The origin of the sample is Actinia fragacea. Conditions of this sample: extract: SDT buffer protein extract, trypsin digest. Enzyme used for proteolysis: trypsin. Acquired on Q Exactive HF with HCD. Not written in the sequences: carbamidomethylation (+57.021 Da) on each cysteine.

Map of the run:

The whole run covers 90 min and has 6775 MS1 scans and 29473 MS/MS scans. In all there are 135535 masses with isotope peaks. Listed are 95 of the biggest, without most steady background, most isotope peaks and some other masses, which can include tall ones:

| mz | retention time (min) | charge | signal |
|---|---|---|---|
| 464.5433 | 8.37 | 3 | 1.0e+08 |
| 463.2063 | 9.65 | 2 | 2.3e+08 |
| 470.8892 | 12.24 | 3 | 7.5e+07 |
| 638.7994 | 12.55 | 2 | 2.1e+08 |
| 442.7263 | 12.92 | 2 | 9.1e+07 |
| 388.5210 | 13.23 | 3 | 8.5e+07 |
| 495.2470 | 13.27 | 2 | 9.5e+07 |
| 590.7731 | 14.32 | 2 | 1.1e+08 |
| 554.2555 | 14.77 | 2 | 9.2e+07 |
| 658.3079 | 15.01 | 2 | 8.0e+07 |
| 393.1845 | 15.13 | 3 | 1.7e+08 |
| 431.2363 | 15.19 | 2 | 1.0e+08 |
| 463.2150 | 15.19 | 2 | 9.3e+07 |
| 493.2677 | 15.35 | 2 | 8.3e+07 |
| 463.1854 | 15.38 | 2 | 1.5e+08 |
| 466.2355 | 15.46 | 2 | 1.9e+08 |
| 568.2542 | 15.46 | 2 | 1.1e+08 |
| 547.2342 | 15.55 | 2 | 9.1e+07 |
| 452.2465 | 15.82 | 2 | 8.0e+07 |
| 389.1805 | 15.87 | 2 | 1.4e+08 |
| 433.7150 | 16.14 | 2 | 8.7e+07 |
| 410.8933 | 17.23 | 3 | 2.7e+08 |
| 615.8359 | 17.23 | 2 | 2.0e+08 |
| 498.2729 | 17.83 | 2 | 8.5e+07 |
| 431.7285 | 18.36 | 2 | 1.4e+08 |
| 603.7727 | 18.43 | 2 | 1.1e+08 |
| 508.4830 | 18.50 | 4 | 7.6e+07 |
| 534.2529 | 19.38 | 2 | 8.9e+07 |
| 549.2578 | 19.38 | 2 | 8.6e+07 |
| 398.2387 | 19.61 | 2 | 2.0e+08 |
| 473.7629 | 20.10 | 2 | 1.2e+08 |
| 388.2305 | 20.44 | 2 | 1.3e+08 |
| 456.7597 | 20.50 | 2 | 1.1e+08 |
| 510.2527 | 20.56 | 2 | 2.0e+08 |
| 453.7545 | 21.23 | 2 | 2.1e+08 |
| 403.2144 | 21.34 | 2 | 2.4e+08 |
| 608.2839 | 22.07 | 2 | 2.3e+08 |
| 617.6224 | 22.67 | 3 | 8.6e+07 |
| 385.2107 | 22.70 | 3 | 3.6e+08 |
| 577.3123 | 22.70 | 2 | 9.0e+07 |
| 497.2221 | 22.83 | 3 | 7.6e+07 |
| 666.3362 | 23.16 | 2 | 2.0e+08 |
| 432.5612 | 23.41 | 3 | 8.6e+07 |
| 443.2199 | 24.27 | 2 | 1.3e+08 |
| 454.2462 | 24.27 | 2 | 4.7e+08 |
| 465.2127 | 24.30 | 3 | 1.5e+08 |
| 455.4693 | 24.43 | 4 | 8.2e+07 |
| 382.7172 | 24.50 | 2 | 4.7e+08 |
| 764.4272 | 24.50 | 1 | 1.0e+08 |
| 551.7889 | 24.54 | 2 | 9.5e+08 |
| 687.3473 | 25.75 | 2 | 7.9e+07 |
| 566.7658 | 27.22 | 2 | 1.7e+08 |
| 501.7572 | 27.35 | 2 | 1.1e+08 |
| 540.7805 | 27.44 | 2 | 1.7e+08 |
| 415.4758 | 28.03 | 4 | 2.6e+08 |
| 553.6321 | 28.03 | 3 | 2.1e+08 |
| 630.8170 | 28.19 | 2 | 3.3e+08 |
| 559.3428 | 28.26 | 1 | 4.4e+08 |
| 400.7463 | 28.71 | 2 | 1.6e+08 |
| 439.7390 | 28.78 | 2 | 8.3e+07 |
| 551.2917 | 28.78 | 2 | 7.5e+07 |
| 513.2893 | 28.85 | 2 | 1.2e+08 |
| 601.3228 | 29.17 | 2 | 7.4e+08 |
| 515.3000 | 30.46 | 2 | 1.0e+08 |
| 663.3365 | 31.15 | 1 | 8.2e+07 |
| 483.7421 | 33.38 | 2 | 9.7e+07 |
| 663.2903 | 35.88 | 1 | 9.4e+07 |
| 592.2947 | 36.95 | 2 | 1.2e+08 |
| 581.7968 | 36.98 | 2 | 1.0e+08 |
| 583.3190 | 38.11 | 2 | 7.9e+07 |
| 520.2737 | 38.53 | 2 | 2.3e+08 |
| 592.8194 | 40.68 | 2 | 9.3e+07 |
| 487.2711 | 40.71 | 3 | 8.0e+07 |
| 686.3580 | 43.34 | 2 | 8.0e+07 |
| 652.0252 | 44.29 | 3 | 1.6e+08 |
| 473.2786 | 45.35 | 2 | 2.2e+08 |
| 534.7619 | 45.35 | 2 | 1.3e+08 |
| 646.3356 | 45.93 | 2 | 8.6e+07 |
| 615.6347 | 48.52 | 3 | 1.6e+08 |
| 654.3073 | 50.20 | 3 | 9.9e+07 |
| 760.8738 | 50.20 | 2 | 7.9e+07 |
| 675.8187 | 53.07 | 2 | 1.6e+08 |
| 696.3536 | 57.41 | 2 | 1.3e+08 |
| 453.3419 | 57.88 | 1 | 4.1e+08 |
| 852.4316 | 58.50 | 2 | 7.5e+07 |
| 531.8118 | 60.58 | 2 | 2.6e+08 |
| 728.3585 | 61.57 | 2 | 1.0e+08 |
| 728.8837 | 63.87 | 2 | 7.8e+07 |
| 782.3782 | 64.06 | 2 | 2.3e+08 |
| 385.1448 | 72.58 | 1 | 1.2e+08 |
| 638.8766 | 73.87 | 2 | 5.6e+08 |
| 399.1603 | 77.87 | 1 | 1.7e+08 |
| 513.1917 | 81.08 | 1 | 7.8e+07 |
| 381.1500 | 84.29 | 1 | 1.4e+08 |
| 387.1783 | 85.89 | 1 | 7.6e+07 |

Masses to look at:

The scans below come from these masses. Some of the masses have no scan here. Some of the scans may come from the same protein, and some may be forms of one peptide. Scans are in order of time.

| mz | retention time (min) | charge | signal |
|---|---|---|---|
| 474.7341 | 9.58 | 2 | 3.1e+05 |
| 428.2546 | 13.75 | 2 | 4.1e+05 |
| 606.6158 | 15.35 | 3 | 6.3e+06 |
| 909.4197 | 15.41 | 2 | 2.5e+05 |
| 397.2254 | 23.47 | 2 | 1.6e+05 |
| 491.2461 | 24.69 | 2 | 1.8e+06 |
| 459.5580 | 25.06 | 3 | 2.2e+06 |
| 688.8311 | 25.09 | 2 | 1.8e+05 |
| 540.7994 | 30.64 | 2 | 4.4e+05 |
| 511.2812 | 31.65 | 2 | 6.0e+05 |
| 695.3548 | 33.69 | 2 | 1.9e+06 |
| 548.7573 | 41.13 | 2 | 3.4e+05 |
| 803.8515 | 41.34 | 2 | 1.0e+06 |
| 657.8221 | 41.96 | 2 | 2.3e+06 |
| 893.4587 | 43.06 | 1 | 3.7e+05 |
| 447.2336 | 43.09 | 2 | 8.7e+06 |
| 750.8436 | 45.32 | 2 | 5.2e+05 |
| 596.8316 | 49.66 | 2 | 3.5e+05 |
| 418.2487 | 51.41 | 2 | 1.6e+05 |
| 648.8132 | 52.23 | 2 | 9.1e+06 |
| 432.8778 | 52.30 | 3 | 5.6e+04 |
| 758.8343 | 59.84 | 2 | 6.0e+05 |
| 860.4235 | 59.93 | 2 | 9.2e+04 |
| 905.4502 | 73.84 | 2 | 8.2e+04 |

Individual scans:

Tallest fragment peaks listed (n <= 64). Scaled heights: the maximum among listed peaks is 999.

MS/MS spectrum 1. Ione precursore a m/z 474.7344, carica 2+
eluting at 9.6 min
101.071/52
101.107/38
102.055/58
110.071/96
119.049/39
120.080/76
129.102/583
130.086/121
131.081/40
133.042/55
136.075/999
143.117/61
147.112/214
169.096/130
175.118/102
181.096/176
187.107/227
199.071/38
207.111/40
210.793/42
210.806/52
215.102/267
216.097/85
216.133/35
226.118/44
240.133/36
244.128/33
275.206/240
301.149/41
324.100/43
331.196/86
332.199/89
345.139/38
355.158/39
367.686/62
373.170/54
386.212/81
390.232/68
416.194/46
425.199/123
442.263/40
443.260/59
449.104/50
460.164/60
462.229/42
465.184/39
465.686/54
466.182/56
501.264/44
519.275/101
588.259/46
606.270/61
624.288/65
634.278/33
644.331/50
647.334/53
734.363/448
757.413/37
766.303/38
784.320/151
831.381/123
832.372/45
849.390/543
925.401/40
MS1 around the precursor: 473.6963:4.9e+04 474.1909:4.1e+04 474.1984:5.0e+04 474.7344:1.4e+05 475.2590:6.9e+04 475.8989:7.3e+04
What each peak is: 129.102 is y1-H2O+; 849.390 is y7+; 734.363 is y6+; 215.102 is b2+; 275.206 is y2+; 187.107 is a2+; 147.112 is y1+; 425.199 is y7++; 831.381 is y7-H2O+; 130.086 is y1-NH3+; 519.275 is y4+; 390.232 is y3+; 367.686 is y6++; 460.164 is int(DSQE); 102.055 is imm(E); 373.170 is int(EDK); 647.334 is y5+; 101.071 is imm(Q); 416.194 is y7-H2O++; 832.372 is y7-NH3+; 501.264 is y4-H2O+; 355.158 is int(EDK-H2O); 345.139 is int(SQE); 101.107 is imm(K)
Interpretation: VDSQEDKK
Chance of being right: 0.99

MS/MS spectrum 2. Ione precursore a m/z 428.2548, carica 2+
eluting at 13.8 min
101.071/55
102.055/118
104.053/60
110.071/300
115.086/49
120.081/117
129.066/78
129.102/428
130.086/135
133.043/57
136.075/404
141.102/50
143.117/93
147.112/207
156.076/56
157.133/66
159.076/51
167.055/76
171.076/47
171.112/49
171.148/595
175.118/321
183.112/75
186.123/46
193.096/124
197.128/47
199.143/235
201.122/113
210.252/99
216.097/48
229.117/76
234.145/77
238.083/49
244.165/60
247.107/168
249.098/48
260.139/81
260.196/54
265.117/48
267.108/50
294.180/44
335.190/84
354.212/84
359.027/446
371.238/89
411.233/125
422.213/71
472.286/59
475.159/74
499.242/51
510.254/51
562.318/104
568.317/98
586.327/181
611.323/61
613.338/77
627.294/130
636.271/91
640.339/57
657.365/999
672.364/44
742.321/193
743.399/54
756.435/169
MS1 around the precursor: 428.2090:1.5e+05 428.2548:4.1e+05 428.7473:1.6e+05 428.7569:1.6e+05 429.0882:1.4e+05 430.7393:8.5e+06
What each peak is: 657.365 is y6+; 171.148 is a2+; 175.118 is y1+; 199.143 is b2+; 586.327 is y5+; 756.435 is y7+; 568.317 is y5-H2O+; 371.238 is y3+; 354.212 is y3-NH3+; 472.286 is y4+; 640.339 is y6-NH3+
Interpretation: VVANTPVR
Chance of being right: 0.99

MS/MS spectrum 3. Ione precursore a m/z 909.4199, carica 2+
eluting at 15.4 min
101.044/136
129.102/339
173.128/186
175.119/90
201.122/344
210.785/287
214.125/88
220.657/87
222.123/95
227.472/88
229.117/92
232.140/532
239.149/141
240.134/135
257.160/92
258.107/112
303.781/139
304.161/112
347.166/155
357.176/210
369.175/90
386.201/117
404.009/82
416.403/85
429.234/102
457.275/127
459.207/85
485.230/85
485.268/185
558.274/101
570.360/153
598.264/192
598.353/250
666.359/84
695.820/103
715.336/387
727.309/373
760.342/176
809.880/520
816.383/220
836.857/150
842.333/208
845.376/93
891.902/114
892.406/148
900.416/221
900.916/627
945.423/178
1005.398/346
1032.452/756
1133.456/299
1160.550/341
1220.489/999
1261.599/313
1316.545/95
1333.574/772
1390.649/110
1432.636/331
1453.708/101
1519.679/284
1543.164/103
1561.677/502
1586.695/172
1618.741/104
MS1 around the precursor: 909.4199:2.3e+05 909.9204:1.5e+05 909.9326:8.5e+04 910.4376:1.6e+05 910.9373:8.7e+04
What each peak is: 1220.489 is y10+; 1333.574 is y11+; 900.916 is parent-NH3++; 232.140 is y2+; 1561.677 is y13+; 727.309 is y6+; 1005.398 is y8+; 201.122 is int(LS); 1432.636 is y12+; 1133.456 is y9+; 598.353 is b5+; 900.416 is parent-H2O++; 357.176 is int(QEV); 842.333 is y7+; 598.264 is y5+; 173.128 is int(LS-CO); 485.268 is b4+; 1586.695 is b13+; 347.166 is y3+; 570.360 is a5+; 836.857 is y14-NH3++; 239.149 is b2-H2O+; 240.134 is b2-NH3+; 457.275 is a4+; 386.201 is b3+; 258.107 is int(QE); 429.234 is int(EVLS); 1316.545 is y11-NH3+; 845.376 is y14++; 257.160 is b2+; 229.117 is int(EV); 175.119 is y1+; 369.175 is b3-NH3+
Interpretation: KQEVLSQYDENHDGR
Chance of being right: 0.99

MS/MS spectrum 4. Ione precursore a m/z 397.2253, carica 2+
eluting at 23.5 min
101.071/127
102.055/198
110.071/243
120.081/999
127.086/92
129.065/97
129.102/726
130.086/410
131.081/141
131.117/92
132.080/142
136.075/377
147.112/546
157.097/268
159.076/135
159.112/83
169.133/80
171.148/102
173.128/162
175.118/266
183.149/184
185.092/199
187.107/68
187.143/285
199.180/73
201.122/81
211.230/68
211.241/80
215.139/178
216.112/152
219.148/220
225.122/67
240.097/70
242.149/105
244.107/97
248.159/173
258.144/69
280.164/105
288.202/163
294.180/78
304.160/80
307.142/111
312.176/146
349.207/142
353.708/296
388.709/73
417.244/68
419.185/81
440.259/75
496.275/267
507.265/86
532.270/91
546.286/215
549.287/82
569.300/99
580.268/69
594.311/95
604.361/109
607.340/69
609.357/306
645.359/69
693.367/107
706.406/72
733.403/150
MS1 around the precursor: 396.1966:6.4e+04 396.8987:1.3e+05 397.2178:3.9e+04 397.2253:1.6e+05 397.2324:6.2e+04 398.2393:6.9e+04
What each peak is: 120.081 is imm(F); 129.102 is y1-H2O+; 147.112 is y1+; 130.086 is y1-NH3+; 609.357 is y5+; 353.708 is y6++; 157.097 is a2+; 496.275 is y4+; 546.286 is b5+; 185.092 is b2+; 248.159 is y2+; 349.207 is y3+; 280.164 is b3-H2O+; 388.709 is parent-NH3++; 706.406 is y6+
Interpretation: SPLFTTK
Chance of being right: 0.99

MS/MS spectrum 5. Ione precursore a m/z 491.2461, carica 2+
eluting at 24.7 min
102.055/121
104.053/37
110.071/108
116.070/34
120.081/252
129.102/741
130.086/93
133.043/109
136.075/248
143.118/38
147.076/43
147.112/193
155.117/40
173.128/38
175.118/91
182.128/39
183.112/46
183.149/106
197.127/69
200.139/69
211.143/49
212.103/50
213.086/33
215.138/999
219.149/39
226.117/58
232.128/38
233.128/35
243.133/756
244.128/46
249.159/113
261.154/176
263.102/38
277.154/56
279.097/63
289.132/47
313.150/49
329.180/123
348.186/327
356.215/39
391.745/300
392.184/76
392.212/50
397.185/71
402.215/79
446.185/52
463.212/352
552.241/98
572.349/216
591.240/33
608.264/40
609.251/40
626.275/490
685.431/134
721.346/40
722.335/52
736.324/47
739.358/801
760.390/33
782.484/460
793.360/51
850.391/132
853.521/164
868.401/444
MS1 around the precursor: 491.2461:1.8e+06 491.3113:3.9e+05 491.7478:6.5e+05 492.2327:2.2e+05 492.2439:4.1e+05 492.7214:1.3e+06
What each peak is: 215.138 is a2+; 739.358 is y6+; 243.133 is b2+; 129.102 is y1-H2O+; 626.275 is y5+; 868.401 is y7+; 463.212 is y4+; 348.186 is y3+; 136.075 is imm(Y); 147.112 is y1+; 261.154 is y2+; 850.391 is y7-H2O+; 102.055 is imm(E); 249.159 is int(LY-CO); 130.086 is y1-NH3+; 279.097 is int(YD); 277.154 is int(LY); 446.185 is y4-NH3+; 722.335 is y6-NH3+; 244.128 is y2-NH3+; 609.251 is y5-NH3+; 608.264 is y5-H2O+; 356.215 is b3+
Interpretation: IELYDSNK
Chance of being right: 0.99

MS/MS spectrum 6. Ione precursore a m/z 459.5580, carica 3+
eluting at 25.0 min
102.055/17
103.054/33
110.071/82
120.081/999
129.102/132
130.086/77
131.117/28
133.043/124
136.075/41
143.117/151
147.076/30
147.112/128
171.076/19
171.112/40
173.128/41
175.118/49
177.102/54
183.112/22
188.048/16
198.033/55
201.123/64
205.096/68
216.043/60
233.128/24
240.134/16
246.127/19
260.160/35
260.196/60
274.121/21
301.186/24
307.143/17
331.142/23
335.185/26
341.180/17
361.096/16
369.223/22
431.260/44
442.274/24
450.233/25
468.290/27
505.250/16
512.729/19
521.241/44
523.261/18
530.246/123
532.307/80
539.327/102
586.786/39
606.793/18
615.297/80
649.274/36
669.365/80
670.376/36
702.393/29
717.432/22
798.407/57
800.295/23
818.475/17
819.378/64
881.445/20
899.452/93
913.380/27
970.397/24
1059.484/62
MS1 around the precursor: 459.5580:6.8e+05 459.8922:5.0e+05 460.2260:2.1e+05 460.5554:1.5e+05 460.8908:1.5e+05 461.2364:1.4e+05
What each peak is: 120.081 is imm(F); 143.117 is int(GL-CO); 129.102 is y1-H2O+; 147.112 is y1+; 133.043 is imm(C(cam)); 530.246 is y9++; 899.452 is y8+; 110.071 is imm(H); 669.365 is y6+; 532.307 is y5+; 615.297 is y11++; 130.086 is y1-NH3+; 205.096 is b2+; 1059.484 is y9+; 260.196 is y2+; 798.407 is y7+; 177.102 is a2+; 521.241 is y9-H2O++; 431.260 is y4+; 171.112 is int(GL); 586.786 is y10++; 335.185 is y6++; 450.233 is y8++; 331.142 is int(GLC); 274.121 is int(LC); 881.445 is y8-H2O+; 246.127 is int(LC-CO); 102.055 is imm(E)
Interpretation: FGLCTEHTGNLK
Chance of being right: 0.99

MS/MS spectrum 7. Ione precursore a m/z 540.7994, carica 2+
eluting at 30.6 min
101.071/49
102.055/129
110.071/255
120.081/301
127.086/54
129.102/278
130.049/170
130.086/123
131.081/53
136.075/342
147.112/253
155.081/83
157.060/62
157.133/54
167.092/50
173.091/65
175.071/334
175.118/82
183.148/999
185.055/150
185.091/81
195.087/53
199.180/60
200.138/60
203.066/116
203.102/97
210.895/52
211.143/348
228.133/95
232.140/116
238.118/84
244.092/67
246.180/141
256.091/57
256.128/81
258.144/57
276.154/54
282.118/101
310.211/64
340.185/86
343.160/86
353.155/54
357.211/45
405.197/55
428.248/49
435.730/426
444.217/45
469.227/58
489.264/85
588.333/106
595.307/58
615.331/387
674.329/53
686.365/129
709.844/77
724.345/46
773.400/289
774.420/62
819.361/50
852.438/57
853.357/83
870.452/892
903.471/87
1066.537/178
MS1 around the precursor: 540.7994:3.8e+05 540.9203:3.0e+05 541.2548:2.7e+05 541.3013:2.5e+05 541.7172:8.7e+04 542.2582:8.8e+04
What each peak is: 183.148 is a2+; 870.452 is y8+; 435.730 is y8++; 615.331 is y5+; 211.143 is b2+; 773.400 is y7+; 129.102 is y1-H2O+; 147.112 is y1+; 102.055 is imm(E); 686.365 is y6+; 130.086 is y1-NH3+; 340.185 is int(PIE); 238.118 is int(PSA-H2O); 185.091 is int(PS); 256.128 is int(PSA); 469.227 is int(PIEE); 595.307 is int(PSAPIE); 258.144 is y2-H2O+; 852.438 is y8-H2O+; 405.197 is y3+; 276.154 is y2+
Interpretation: PLPSAPIEEK
Chance of being right: 0.99

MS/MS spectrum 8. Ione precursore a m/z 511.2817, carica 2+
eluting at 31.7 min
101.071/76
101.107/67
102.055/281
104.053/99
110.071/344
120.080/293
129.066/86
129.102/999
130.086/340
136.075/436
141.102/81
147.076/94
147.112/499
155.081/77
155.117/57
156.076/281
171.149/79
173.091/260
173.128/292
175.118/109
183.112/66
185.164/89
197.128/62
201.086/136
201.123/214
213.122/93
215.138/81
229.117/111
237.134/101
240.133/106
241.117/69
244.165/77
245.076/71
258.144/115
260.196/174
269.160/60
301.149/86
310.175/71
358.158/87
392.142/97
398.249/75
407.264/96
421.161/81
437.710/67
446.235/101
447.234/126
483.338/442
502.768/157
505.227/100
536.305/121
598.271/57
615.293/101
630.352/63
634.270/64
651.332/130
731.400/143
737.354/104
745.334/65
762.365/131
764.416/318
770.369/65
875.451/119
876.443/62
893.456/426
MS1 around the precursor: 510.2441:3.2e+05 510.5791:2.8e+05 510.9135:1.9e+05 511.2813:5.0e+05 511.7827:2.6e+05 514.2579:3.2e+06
What each peak is: 129.102 is y1-H2O+; 147.112 is y1+; 893.456 is y7+; 130.086 is y1-NH3+; 764.416 is y6+; 120.080 is imm(F); 102.055 is imm(E); 260.196 is y2+; 502.768 is parent-NH3++; 762.365 is b6+; 651.332 is y5+; 447.234 is y7++; 536.305 is y4+; 875.451 is b7+; 258.144 is b2+; 240.133 is b2-H2O+; 615.293 is b5+; 505.227 is int(LDEF); 392.142 is int(DEF); 407.264 is y3+; 358.158 is int(ELD); 241.117 is b2-NH3+; 101.107 is a1+; 745.334 is b6-NH3+; 598.271 is b5-NH3+
Interpretation: KELDEFLK
Chance of being right: 0.99

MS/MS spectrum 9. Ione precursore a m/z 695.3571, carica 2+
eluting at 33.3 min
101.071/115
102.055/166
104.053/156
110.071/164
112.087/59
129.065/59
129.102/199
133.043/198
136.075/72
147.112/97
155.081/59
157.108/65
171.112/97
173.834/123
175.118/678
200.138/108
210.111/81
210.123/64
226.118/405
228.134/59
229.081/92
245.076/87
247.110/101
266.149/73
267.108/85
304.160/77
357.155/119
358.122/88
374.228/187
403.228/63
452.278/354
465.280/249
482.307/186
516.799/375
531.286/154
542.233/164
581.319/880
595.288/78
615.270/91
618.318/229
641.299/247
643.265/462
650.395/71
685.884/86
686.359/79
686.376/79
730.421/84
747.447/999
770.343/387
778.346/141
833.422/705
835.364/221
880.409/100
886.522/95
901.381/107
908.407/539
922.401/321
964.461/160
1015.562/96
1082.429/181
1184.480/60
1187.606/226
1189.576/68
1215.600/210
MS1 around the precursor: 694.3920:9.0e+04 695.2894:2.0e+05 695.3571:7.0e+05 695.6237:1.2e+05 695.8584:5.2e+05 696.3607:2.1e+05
What each peak is: 747.447 is y7+; 581.319 is y10++; 175.118 is y1+; 908.407 is b8+; 643.265 is b5+; 516.799 is y9++; 452.278 is y8++; 465.280 is y4-NH3+; 1187.606 is a11+; 1215.600 is b11+; 374.228 is y7++; 482.307 is y4+; 102.055 is imm(E); 880.409 is a8+; 1015.562 is y9-NH3+; 886.522 is y8-NH3+; 229.081 is b2+; 615.270 is a5+; 358.122 is b3+; 245.076 is int(DE); 730.421 is y7-NH3+; 266.149 is int(PPA); 650.395 is y6+; 157.108 is y1-H2O+; 112.087 is imm(R-NH3)
Interpretation: [+42.0106]-ADEERPPAPPLR
Chance of being right: 0.99
Likely co-fragmented peptide: HEFQVEMTCSGCSGAVER (3+), giving 267.108 is b2+; 304.160 is y2+; 403.228 is y3+; 531.286 is y5+; 542.233 is b4+; 618.318 is y6+; 641.299 is b5+; 770.343 is b6+; 778.346 is y7+; 835.364 is y8+; 901.381 is b7+; 922.401 is y9+; 1082.429 is y10+

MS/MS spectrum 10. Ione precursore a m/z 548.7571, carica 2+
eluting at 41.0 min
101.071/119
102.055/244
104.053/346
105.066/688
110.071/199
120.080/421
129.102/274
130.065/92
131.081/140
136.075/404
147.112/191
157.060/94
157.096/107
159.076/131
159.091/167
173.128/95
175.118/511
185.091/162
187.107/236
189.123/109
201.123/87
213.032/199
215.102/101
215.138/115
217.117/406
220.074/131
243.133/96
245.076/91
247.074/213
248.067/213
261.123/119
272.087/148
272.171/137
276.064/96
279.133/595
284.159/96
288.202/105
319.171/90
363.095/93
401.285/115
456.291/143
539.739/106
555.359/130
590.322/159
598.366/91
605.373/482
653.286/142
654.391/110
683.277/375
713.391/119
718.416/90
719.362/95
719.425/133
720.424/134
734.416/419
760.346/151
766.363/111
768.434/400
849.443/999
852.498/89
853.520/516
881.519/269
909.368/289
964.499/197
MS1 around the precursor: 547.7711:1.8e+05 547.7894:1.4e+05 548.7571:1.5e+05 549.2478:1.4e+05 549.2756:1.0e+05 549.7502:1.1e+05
What each peak is: 849.443 is y7+; 175.118 is y1+; 605.373 is y5+; 120.080 is imm(F); 734.416 is y6+; 102.055 is imm(E); 248.067 is b2+; 220.074 is a2+; 401.285 is y3+; 288.202 is y2+; 363.095 is b3+
Interpretation: SCDEGFLLR
Chance of being right: 0.99

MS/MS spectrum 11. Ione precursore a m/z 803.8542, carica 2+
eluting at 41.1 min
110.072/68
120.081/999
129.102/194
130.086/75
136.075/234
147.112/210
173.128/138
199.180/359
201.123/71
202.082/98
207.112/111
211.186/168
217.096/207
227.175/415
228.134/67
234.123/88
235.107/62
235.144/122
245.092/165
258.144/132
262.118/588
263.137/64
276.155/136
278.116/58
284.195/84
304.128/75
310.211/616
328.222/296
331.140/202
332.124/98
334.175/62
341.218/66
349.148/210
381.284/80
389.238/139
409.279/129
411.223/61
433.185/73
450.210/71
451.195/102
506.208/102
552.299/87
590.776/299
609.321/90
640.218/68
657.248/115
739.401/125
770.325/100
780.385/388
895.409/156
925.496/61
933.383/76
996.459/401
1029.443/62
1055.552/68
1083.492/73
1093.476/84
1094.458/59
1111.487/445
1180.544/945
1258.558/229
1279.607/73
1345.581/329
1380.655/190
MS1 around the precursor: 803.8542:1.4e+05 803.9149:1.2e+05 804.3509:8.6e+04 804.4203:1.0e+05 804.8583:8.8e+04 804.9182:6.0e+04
What each peak is: 120.081 is imm(F); 262.118 is b2+; 1111.487 is y10+; 996.459 is y9+; 780.385 is y7+; 1345.581 is y12+; 136.075 is imm(Y); 1258.558 is y11+; 349.148 is b3+; 147.112 is y1+; 217.096 is int(SF-H2O); 331.140 is b3-H2O+; 129.102 is y1-H2O+; 245.092 is b2-NH3+; 895.409 is y8+; 389.238 is y3+; 276.155 is y2+; 258.144 is y2-H2O+; 207.112 is int(SF-CO); 202.082 is int(NS); 332.124 is b3-NH3+; 609.321 is y5+; 234.123 is a2+; 552.299 is y4+; 1093.476 is y10-H2O+; 130.086 is y1-NH3+; 235.107 is int(SF); 334.175 is int(GYI); 1094.458 is y10-NH3+
Interpretation: FNSFDTDGNGYIEK
Chance of being right: 0.99

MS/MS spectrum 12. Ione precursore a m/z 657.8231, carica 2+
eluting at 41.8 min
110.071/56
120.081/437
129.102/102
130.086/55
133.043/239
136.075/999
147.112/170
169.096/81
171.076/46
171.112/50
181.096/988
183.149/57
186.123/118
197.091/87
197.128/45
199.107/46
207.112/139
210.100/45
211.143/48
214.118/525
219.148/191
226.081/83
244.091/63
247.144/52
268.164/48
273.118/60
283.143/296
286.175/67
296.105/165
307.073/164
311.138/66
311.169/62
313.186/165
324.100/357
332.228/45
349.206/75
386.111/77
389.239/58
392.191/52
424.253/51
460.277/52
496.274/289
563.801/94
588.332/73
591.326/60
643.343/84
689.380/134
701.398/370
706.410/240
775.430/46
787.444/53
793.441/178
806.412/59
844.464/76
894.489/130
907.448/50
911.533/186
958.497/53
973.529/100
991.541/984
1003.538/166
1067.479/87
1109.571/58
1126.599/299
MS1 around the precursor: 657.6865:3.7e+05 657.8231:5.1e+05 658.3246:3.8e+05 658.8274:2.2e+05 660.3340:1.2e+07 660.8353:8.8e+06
Relative to scan 4, the neutral mass is about 521.20 Da heavier. The peaks in common include that scan's y1+, y3+, y4+ and y6+. Moved by the same mass: that scan's b5+ to 1067.479 (b9+ here).
What each peak is: 136.075 is imm(Y); 181.096 is int(PT-H2O); 991.541 is y9+; 120.081 is imm(F); 324.100 is b2+; 496.274 is y4+; 706.410 is y6+; 133.043 is imm(C(cam)); 793.441 is y7+; 147.112 is y1+; 296.105 is a2+; 689.380 is y6-NH3+; 894.489 is y8+; 129.102 is y1-H2O+; 973.529 is y9-H2O+; 1067.479 is b9+; 643.343 is int(PTSPLF); 349.206 is y3+; 183.149 is int(PL-CO); 130.086 is y1-NH3+; 171.112 is int(PT-CO); 211.143 is int(PL); 775.430 is y7-H2O+; 199.107 is int(PT)
Interpretation: YCPTSPLFTTK
Chance of being right: 0.99

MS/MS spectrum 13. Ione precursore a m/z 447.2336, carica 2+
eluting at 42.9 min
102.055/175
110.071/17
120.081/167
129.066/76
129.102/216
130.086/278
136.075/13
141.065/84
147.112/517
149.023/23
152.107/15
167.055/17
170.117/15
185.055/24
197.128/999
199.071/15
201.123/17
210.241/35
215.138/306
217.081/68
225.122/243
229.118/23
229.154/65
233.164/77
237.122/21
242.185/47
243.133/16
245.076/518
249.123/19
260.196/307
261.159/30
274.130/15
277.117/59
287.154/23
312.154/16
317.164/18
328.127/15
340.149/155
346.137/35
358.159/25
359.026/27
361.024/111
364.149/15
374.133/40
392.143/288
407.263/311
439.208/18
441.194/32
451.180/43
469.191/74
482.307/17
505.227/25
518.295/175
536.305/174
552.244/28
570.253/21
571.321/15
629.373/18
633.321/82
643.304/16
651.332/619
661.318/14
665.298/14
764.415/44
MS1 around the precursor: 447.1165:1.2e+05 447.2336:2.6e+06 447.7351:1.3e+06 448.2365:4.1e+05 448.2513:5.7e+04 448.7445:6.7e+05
Compared with scan 8, this peptide measures about 128.10 Da lighter. Shared peaks include that scan's y1+, y2+, y3+, y4+, y5+ and y6+.
What each peak is: 651.332 is y5+; 245.076 is int(DE); 147.112 is y1+; 407.263 is y3+; 260.196 is y2+; 215.138 is a2+; 392.143 is int(DEF); 130.086 is y1-NH3+; 225.122 is b2-H2O+; 129.102 is y1-H2O+; 102.055 is a1+; 518.295 is y4-H2O+; 536.305 is y4+; 120.081 is imm(F); 340.149 is b3-H2O+; 633.321 is y5-H2O+; 233.164 is int(FL-CO); 469.191 is b4-H2O+; 217.081 is int(DE-CO); 277.117 is int(EF); 242.185 is y2-H2O+; 764.415 is y6+; 374.133 is int(DEF-H2O); 261.159 is int(FL); 358.159 is b3+; 505.227 is int(LDEF); 229.118 is int(LD); 249.123 is int(EF-CO); 317.164 is y5-H2O++; 201.123 is int(LD-CO); 243.133 is b2+
Interpretation: ELDEFLK
Chance of being right: 0.99

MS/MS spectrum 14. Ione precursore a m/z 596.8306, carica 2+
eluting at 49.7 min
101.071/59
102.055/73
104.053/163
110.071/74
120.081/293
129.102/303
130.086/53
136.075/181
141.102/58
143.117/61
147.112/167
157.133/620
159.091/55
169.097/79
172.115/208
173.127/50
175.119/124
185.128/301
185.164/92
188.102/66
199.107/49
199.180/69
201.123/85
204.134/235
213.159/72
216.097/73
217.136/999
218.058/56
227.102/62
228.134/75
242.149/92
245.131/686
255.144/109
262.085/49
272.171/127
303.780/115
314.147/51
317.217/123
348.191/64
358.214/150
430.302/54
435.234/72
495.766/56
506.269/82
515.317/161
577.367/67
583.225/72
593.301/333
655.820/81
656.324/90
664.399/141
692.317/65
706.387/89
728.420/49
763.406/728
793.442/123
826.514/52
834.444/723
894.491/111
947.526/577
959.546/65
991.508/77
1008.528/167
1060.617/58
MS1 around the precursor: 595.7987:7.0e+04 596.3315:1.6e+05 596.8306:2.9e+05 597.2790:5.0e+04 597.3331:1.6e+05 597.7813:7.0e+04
What each peak is: 157.133 is a2+; 129.102 is y1-H2O+; 185.128 is b2+; 120.081 is imm(F); 204.134 is y2+; 1008.528 is y9+; 147.112 is y1+; 664.399 is y6+; 793.442 is y7+; 317.217 is y3+; 894.491 is y8+; 991.508 is y9-NH3+; 102.055 is imm(E); 577.367 is y5+; 348.191 is int(SFL); 495.766 is y9-H2O++; 430.302 is y4+; 130.086 is y1-NH3+
Interpretation: ALNTESFLIGK
Chance of being right: 0.99
Likely co-fragmented peptide: MIIAGISAYPR (2+), giving 175.119 is y1+; 245.131 is b2+; 272.171 is y2+; 358.214 is b3+; 435.234 is y3+; 506.269 is y4+; 593.301 is y5+; 706.387 is y6+; 763.406 is y7+; 834.444 is y8+; 947.526 is y9+; 1060.617 is y10+

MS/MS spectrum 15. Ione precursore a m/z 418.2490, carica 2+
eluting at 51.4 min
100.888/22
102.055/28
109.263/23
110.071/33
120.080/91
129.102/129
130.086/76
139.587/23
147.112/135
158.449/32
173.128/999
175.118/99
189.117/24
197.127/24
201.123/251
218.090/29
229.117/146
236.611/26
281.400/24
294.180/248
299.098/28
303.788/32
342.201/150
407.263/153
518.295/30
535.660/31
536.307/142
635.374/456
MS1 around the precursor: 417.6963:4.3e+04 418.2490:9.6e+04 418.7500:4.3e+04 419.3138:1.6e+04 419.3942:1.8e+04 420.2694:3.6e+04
What each peak is: 173.128 is a2+; 635.374 is y5+; 201.123 is b2+; 294.180 is y2+; 407.263 is y3+; 342.201 is int(LVE); 229.117 is int(VE); 536.307 is y4+; 147.112 is y1+; 129.102 is y1-H2O+; 120.080 is imm(F); 130.086 is y1-NH3+; 518.295 is y4-H2O+; 102.055 is imm(E)
Interpretation: SLVELFK
Chance of being right: 0.98

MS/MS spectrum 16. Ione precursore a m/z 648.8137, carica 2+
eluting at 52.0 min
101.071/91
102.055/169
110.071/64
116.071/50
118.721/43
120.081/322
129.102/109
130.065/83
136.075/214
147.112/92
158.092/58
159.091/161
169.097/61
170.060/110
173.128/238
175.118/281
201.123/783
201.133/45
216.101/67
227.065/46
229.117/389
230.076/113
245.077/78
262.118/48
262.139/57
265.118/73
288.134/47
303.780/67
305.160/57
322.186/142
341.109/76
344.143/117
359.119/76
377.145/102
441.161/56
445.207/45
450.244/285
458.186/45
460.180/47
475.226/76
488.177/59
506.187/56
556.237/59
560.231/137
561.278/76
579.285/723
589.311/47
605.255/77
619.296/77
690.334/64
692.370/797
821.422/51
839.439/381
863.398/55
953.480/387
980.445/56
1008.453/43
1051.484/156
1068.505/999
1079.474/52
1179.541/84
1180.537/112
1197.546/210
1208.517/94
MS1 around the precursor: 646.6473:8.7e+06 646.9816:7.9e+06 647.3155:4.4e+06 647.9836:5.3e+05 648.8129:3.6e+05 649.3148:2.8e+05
What each peak is: 1068.505 is y8+; 692.370 is y5+; 201.123 is a2+; 579.285 is y4+; 229.117 is b2+; 953.480 is y7+; 839.439 is y6+; 120.081 is imm(F); 450.244 is y3+; 175.118 is y1+; 1197.546 is y9+; 102.055 is imm(E); 1051.484 is y8-NH3+; 322.186 is y2+; 344.143 is b3+; 230.076 is int(DN); 1180.537 is y9-H2O+ M+1; 377.145 is int(DNF); 101.071 is imm(Q); 1179.541 is y9-H2O+; 245.077 is int(ED); 605.255 is b5+; 359.119 is int(EDN); 561.278 is y4-H2O+; 341.109 is int(EDN-H2O); 158.092 is y1-NH3+; 305.160 is y2-NH3+; 441.161 is b4-NH3+; 506.187 is int(EDNF); 821.422 is y6-H2O+; 262.118 is int(NF); 227.065 is int(ED-H2O); 458.186 is b4+
Interpretation: VEDNFIEQFR
Chance of being right: 0.99

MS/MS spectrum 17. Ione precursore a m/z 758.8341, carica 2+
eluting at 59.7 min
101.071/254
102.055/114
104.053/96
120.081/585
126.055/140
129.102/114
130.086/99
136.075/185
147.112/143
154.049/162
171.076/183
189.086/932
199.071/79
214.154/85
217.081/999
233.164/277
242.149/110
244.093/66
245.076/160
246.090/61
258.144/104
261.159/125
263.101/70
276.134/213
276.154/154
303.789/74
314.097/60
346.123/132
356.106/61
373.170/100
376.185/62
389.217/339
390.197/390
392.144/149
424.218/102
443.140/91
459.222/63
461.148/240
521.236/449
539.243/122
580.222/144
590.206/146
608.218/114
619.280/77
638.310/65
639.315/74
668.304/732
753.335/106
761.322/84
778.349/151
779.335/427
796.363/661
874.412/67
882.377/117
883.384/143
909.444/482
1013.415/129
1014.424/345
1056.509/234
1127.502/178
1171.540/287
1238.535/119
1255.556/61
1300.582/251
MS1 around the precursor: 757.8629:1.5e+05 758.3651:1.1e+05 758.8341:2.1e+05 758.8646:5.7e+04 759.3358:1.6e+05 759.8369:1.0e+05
What each peak is: 217.081 is b2+; 189.086 is a2+; 668.304 is y5+; 796.363 is y6+; 120.081 is imm(F); 909.444 is y7+; 521.236 is y4+; 779.335 is y6-NH3+; 390.197 is y3+; 389.217 is int(FIQ); 1171.540 is y9+; 233.164 is int(FI-CO); 101.071 is imm(Q); 1300.582 is y10+; 461.148 is b4+; 1056.509 is y8+; 276.134 is int(QF); 245.076 is int(ED); 276.154 is y2+; 778.349 is y6-H2O+; 392.144 is int(EDF); 590.206 is b5-H2O+; 580.222 is a5+; 147.112 is y1+; 346.123 is b3+; 261.159 is int(FI); 129.102 is y1-H2O+; 102.055 is imm(E); 608.218 is b5+; 242.149 is int(IQ); 258.144 is y2-H2O+; 373.170 is y3-NH3+; 130.086 is y1-NH3+; 104.053 is imm(M); 443.140 is b4-H2O+; 214.154 is int(IQ-CO); 199.071 is b2-H2O+; 263.101 is int(DF); 244.093 is int(NE); 376.185 is int(DFI); 246.090 is int(MN)
Interpretation: SEEDFIQFMNEK
Chance of being right: 0.99

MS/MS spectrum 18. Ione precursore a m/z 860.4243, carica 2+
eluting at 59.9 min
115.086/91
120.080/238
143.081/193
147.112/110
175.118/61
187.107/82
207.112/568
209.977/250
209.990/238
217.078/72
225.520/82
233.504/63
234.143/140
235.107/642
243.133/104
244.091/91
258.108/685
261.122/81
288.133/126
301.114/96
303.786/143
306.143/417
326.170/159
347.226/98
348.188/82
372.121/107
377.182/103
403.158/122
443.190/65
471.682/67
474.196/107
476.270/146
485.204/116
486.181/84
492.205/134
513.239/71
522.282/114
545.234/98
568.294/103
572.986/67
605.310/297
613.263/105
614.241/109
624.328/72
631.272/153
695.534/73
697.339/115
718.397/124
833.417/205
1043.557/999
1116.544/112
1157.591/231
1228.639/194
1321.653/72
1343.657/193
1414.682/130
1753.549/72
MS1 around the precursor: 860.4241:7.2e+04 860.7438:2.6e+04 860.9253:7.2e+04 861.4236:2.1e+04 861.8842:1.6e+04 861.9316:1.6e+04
What each peak is: 1043.557 is y9+; 258.108 is int(AAD); 235.107 is b2+; 207.112 is a2+; 306.143 is b3+; 605.310 is y5+; 120.080 is imm(F); 1157.591 is y10+; 833.417 is y7+; 1228.639 is y11+; 1343.657 is y12+; 143.081 is int(AA); 326.170 is int(PID); 476.270 is y4+; 234.143 is y2+; 492.205 is b5+; 1414.682 is y13+; 288.133 is b3-H2O+; 718.397 is y6+; 697.339 is int(PIDIEE); 522.282 is y9++; 147.112 is y1+; 474.196 is b5-H2O+; 243.133 is int(IE); 377.182 is b4+; 568.294 is int(PIDIE); 545.234 is b6-H2O+; 347.226 is y3+; 301.114 is int(DAN); 115.086 is int(AA-CO)
Interpretation: SFAADANPIDIEELSK
Chance of being right: 0.99

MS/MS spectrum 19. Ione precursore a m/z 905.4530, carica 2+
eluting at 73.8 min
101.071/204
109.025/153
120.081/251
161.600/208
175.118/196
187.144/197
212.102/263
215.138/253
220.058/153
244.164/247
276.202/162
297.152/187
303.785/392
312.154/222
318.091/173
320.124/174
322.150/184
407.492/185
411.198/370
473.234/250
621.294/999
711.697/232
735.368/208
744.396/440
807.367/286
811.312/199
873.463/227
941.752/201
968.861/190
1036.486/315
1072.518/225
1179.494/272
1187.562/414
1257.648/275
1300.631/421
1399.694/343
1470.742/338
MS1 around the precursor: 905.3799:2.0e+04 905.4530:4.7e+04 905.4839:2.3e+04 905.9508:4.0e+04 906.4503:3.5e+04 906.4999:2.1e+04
What each peak is: 1300.631 is y11+; 1187.562 is y10+; 411.198 is b4+; 1399.694 is y12+; 1470.742 is y13+; 212.102 is b2+; 120.081 is imm(F); 1072.518 is y9+; 101.071 is imm(Q); 297.152 is int(PQA); 322.150 is b3-H2O+
Interpretation: NPQAVLDVLNFYDSSK
Chance of being right: 0.90

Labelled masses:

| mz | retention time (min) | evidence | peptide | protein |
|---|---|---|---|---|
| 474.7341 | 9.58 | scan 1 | VDSQEDKK | protein disulfide-isomerase (A0A6P8IV09) |
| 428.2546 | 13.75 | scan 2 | VVANTPVR | Indole-3-acetaldehyde oxidase-like (A0A6P8HK99) |
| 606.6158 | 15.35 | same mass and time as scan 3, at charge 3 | KQEVLSQYDENHDGR | Calbindin-32-like isoform X1 (A0A6P8J2P9) |
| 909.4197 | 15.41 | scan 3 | KQEVLSQYDENHDGR | Calbindin-32-like isoform X1 (A0A6P8J2P9) |
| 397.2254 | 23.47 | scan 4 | SPLFTTK | Complement C1q subcomponent subunit B-like isoform X1 (A0A6P8IDG2) |
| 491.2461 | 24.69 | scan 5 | IELYDSNK | Calbindin-32-like isoform X1 (A0A6P8J2P9) |
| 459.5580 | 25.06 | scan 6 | FGLCTEHTGNLK | Complement C1q subcomponent subunit B-like isoform X1 (A0A6P8IDG2) |
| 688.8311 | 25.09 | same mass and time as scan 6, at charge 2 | FGLCTEHTGNLK | Complement C1q subcomponent subunit B-like isoform X1 (A0A6P8IDG2) |
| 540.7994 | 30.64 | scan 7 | PLPSAPIEEK | non-specific serine/threonine protein kinase (A0A6P8HMC2) |
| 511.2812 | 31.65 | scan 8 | KELDEFLK | Calbindin-32-like isoform X1 (A0A6P8J2P9) |
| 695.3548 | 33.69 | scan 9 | [+42.0106]-ADEERPPAPPLR | non-specific serine/threonine protein kinase (A0A6P8HMC2) |
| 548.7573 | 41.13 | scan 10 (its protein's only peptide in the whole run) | SCDEGFLLR | CUB and sushi domain-containing protein 1-like isoform X1 (A0A6P8HN39) (rests on one peptide) |
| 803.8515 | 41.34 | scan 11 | FNSFDTDGNGYIEK | Calbindin-32-like isoform X1 (A0A6P8J2P9) |
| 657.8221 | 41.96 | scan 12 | YCPTSPLFTTK | Complement C1q subcomponent subunit B-like isoform X1 (A0A6P8IDG2) |
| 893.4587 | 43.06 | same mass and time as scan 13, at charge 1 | ELDEFLK | Calbindin-32-like isoform X1 (A0A6P8J2P9) |
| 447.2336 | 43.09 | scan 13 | ELDEFLK | Calbindin-32-like isoform X1 (A0A6P8J2P9) |
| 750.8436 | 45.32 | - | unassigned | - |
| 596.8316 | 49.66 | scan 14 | ALNTESFLIGK | Indole-3-acetaldehyde oxidase-like (A0A6P8HK99) |
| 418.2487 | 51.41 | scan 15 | SLVELFK | EH domain-binding protein 1-like isoform X1 (A0A6P8HTM4) |
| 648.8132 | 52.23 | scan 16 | VEDNFIEQFR | Calbindin-32-like isoform X1 (A0A6P8J2P9) |
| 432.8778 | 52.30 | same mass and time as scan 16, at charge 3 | VEDNFIEQFR | Calbindin-32-like isoform X1 (A0A6P8J2P9) |
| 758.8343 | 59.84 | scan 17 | SEEDFIQFMNEK | protein disulfide-isomerase (A0A6P8IV09) |
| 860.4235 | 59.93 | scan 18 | SFAADANPIDIEELSK | Indole-3-acetaldehyde oxidase-like (A0A6P8HK99) |
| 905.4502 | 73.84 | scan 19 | NPQAVLDVLNFYDSSK | non-specific serine/threonine protein kinase (A0A6P8HMC2) |

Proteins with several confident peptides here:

- Scans 1 and 17: 2 peptides of protein disulfide-isomerase (LOC116305384, A0A6P8IV09, Actinia tenebrosa). These scans cover residues 237-248 and 294-301 of its 364 residues.
- Scans 2, 14 and 18: 3 peptides of Indole-3-acetaldehyde oxidase-like (LOC116293509, A0A6P8HK99, Actinia tenebrosa). These scans cover residues 193-208, 328-335 and 456-466 of its 1249 residues.
- Scans 3, 5, 8, 11, 13 and 16: 6 peptides of Calbindin-32-like isoform X1 (LOC116306424, A0A6P8J2P9, Actinia tenebrosa). These scans cover residues 20-41, 61-75, 155-162 and 177-186 of its 269 residues.
- Scans 4, 6 and 12: 3 peptides of Complement C1q subcomponent subunit B-like isoform X1 (LOC116299674, A0A6P8IDG2, Actinia tenebrosa). These scans cover residues 178-189 and 193-203 of its 263 residues.
- Scans 7, 9 and 19: 3 peptides of non-specific serine/threonine protein kinase (LOC116290823, A0A6P8HMC2, Actinia tenebrosa). These scans cover residues 2-13, 27-36 and 104-119 of its 292 residues.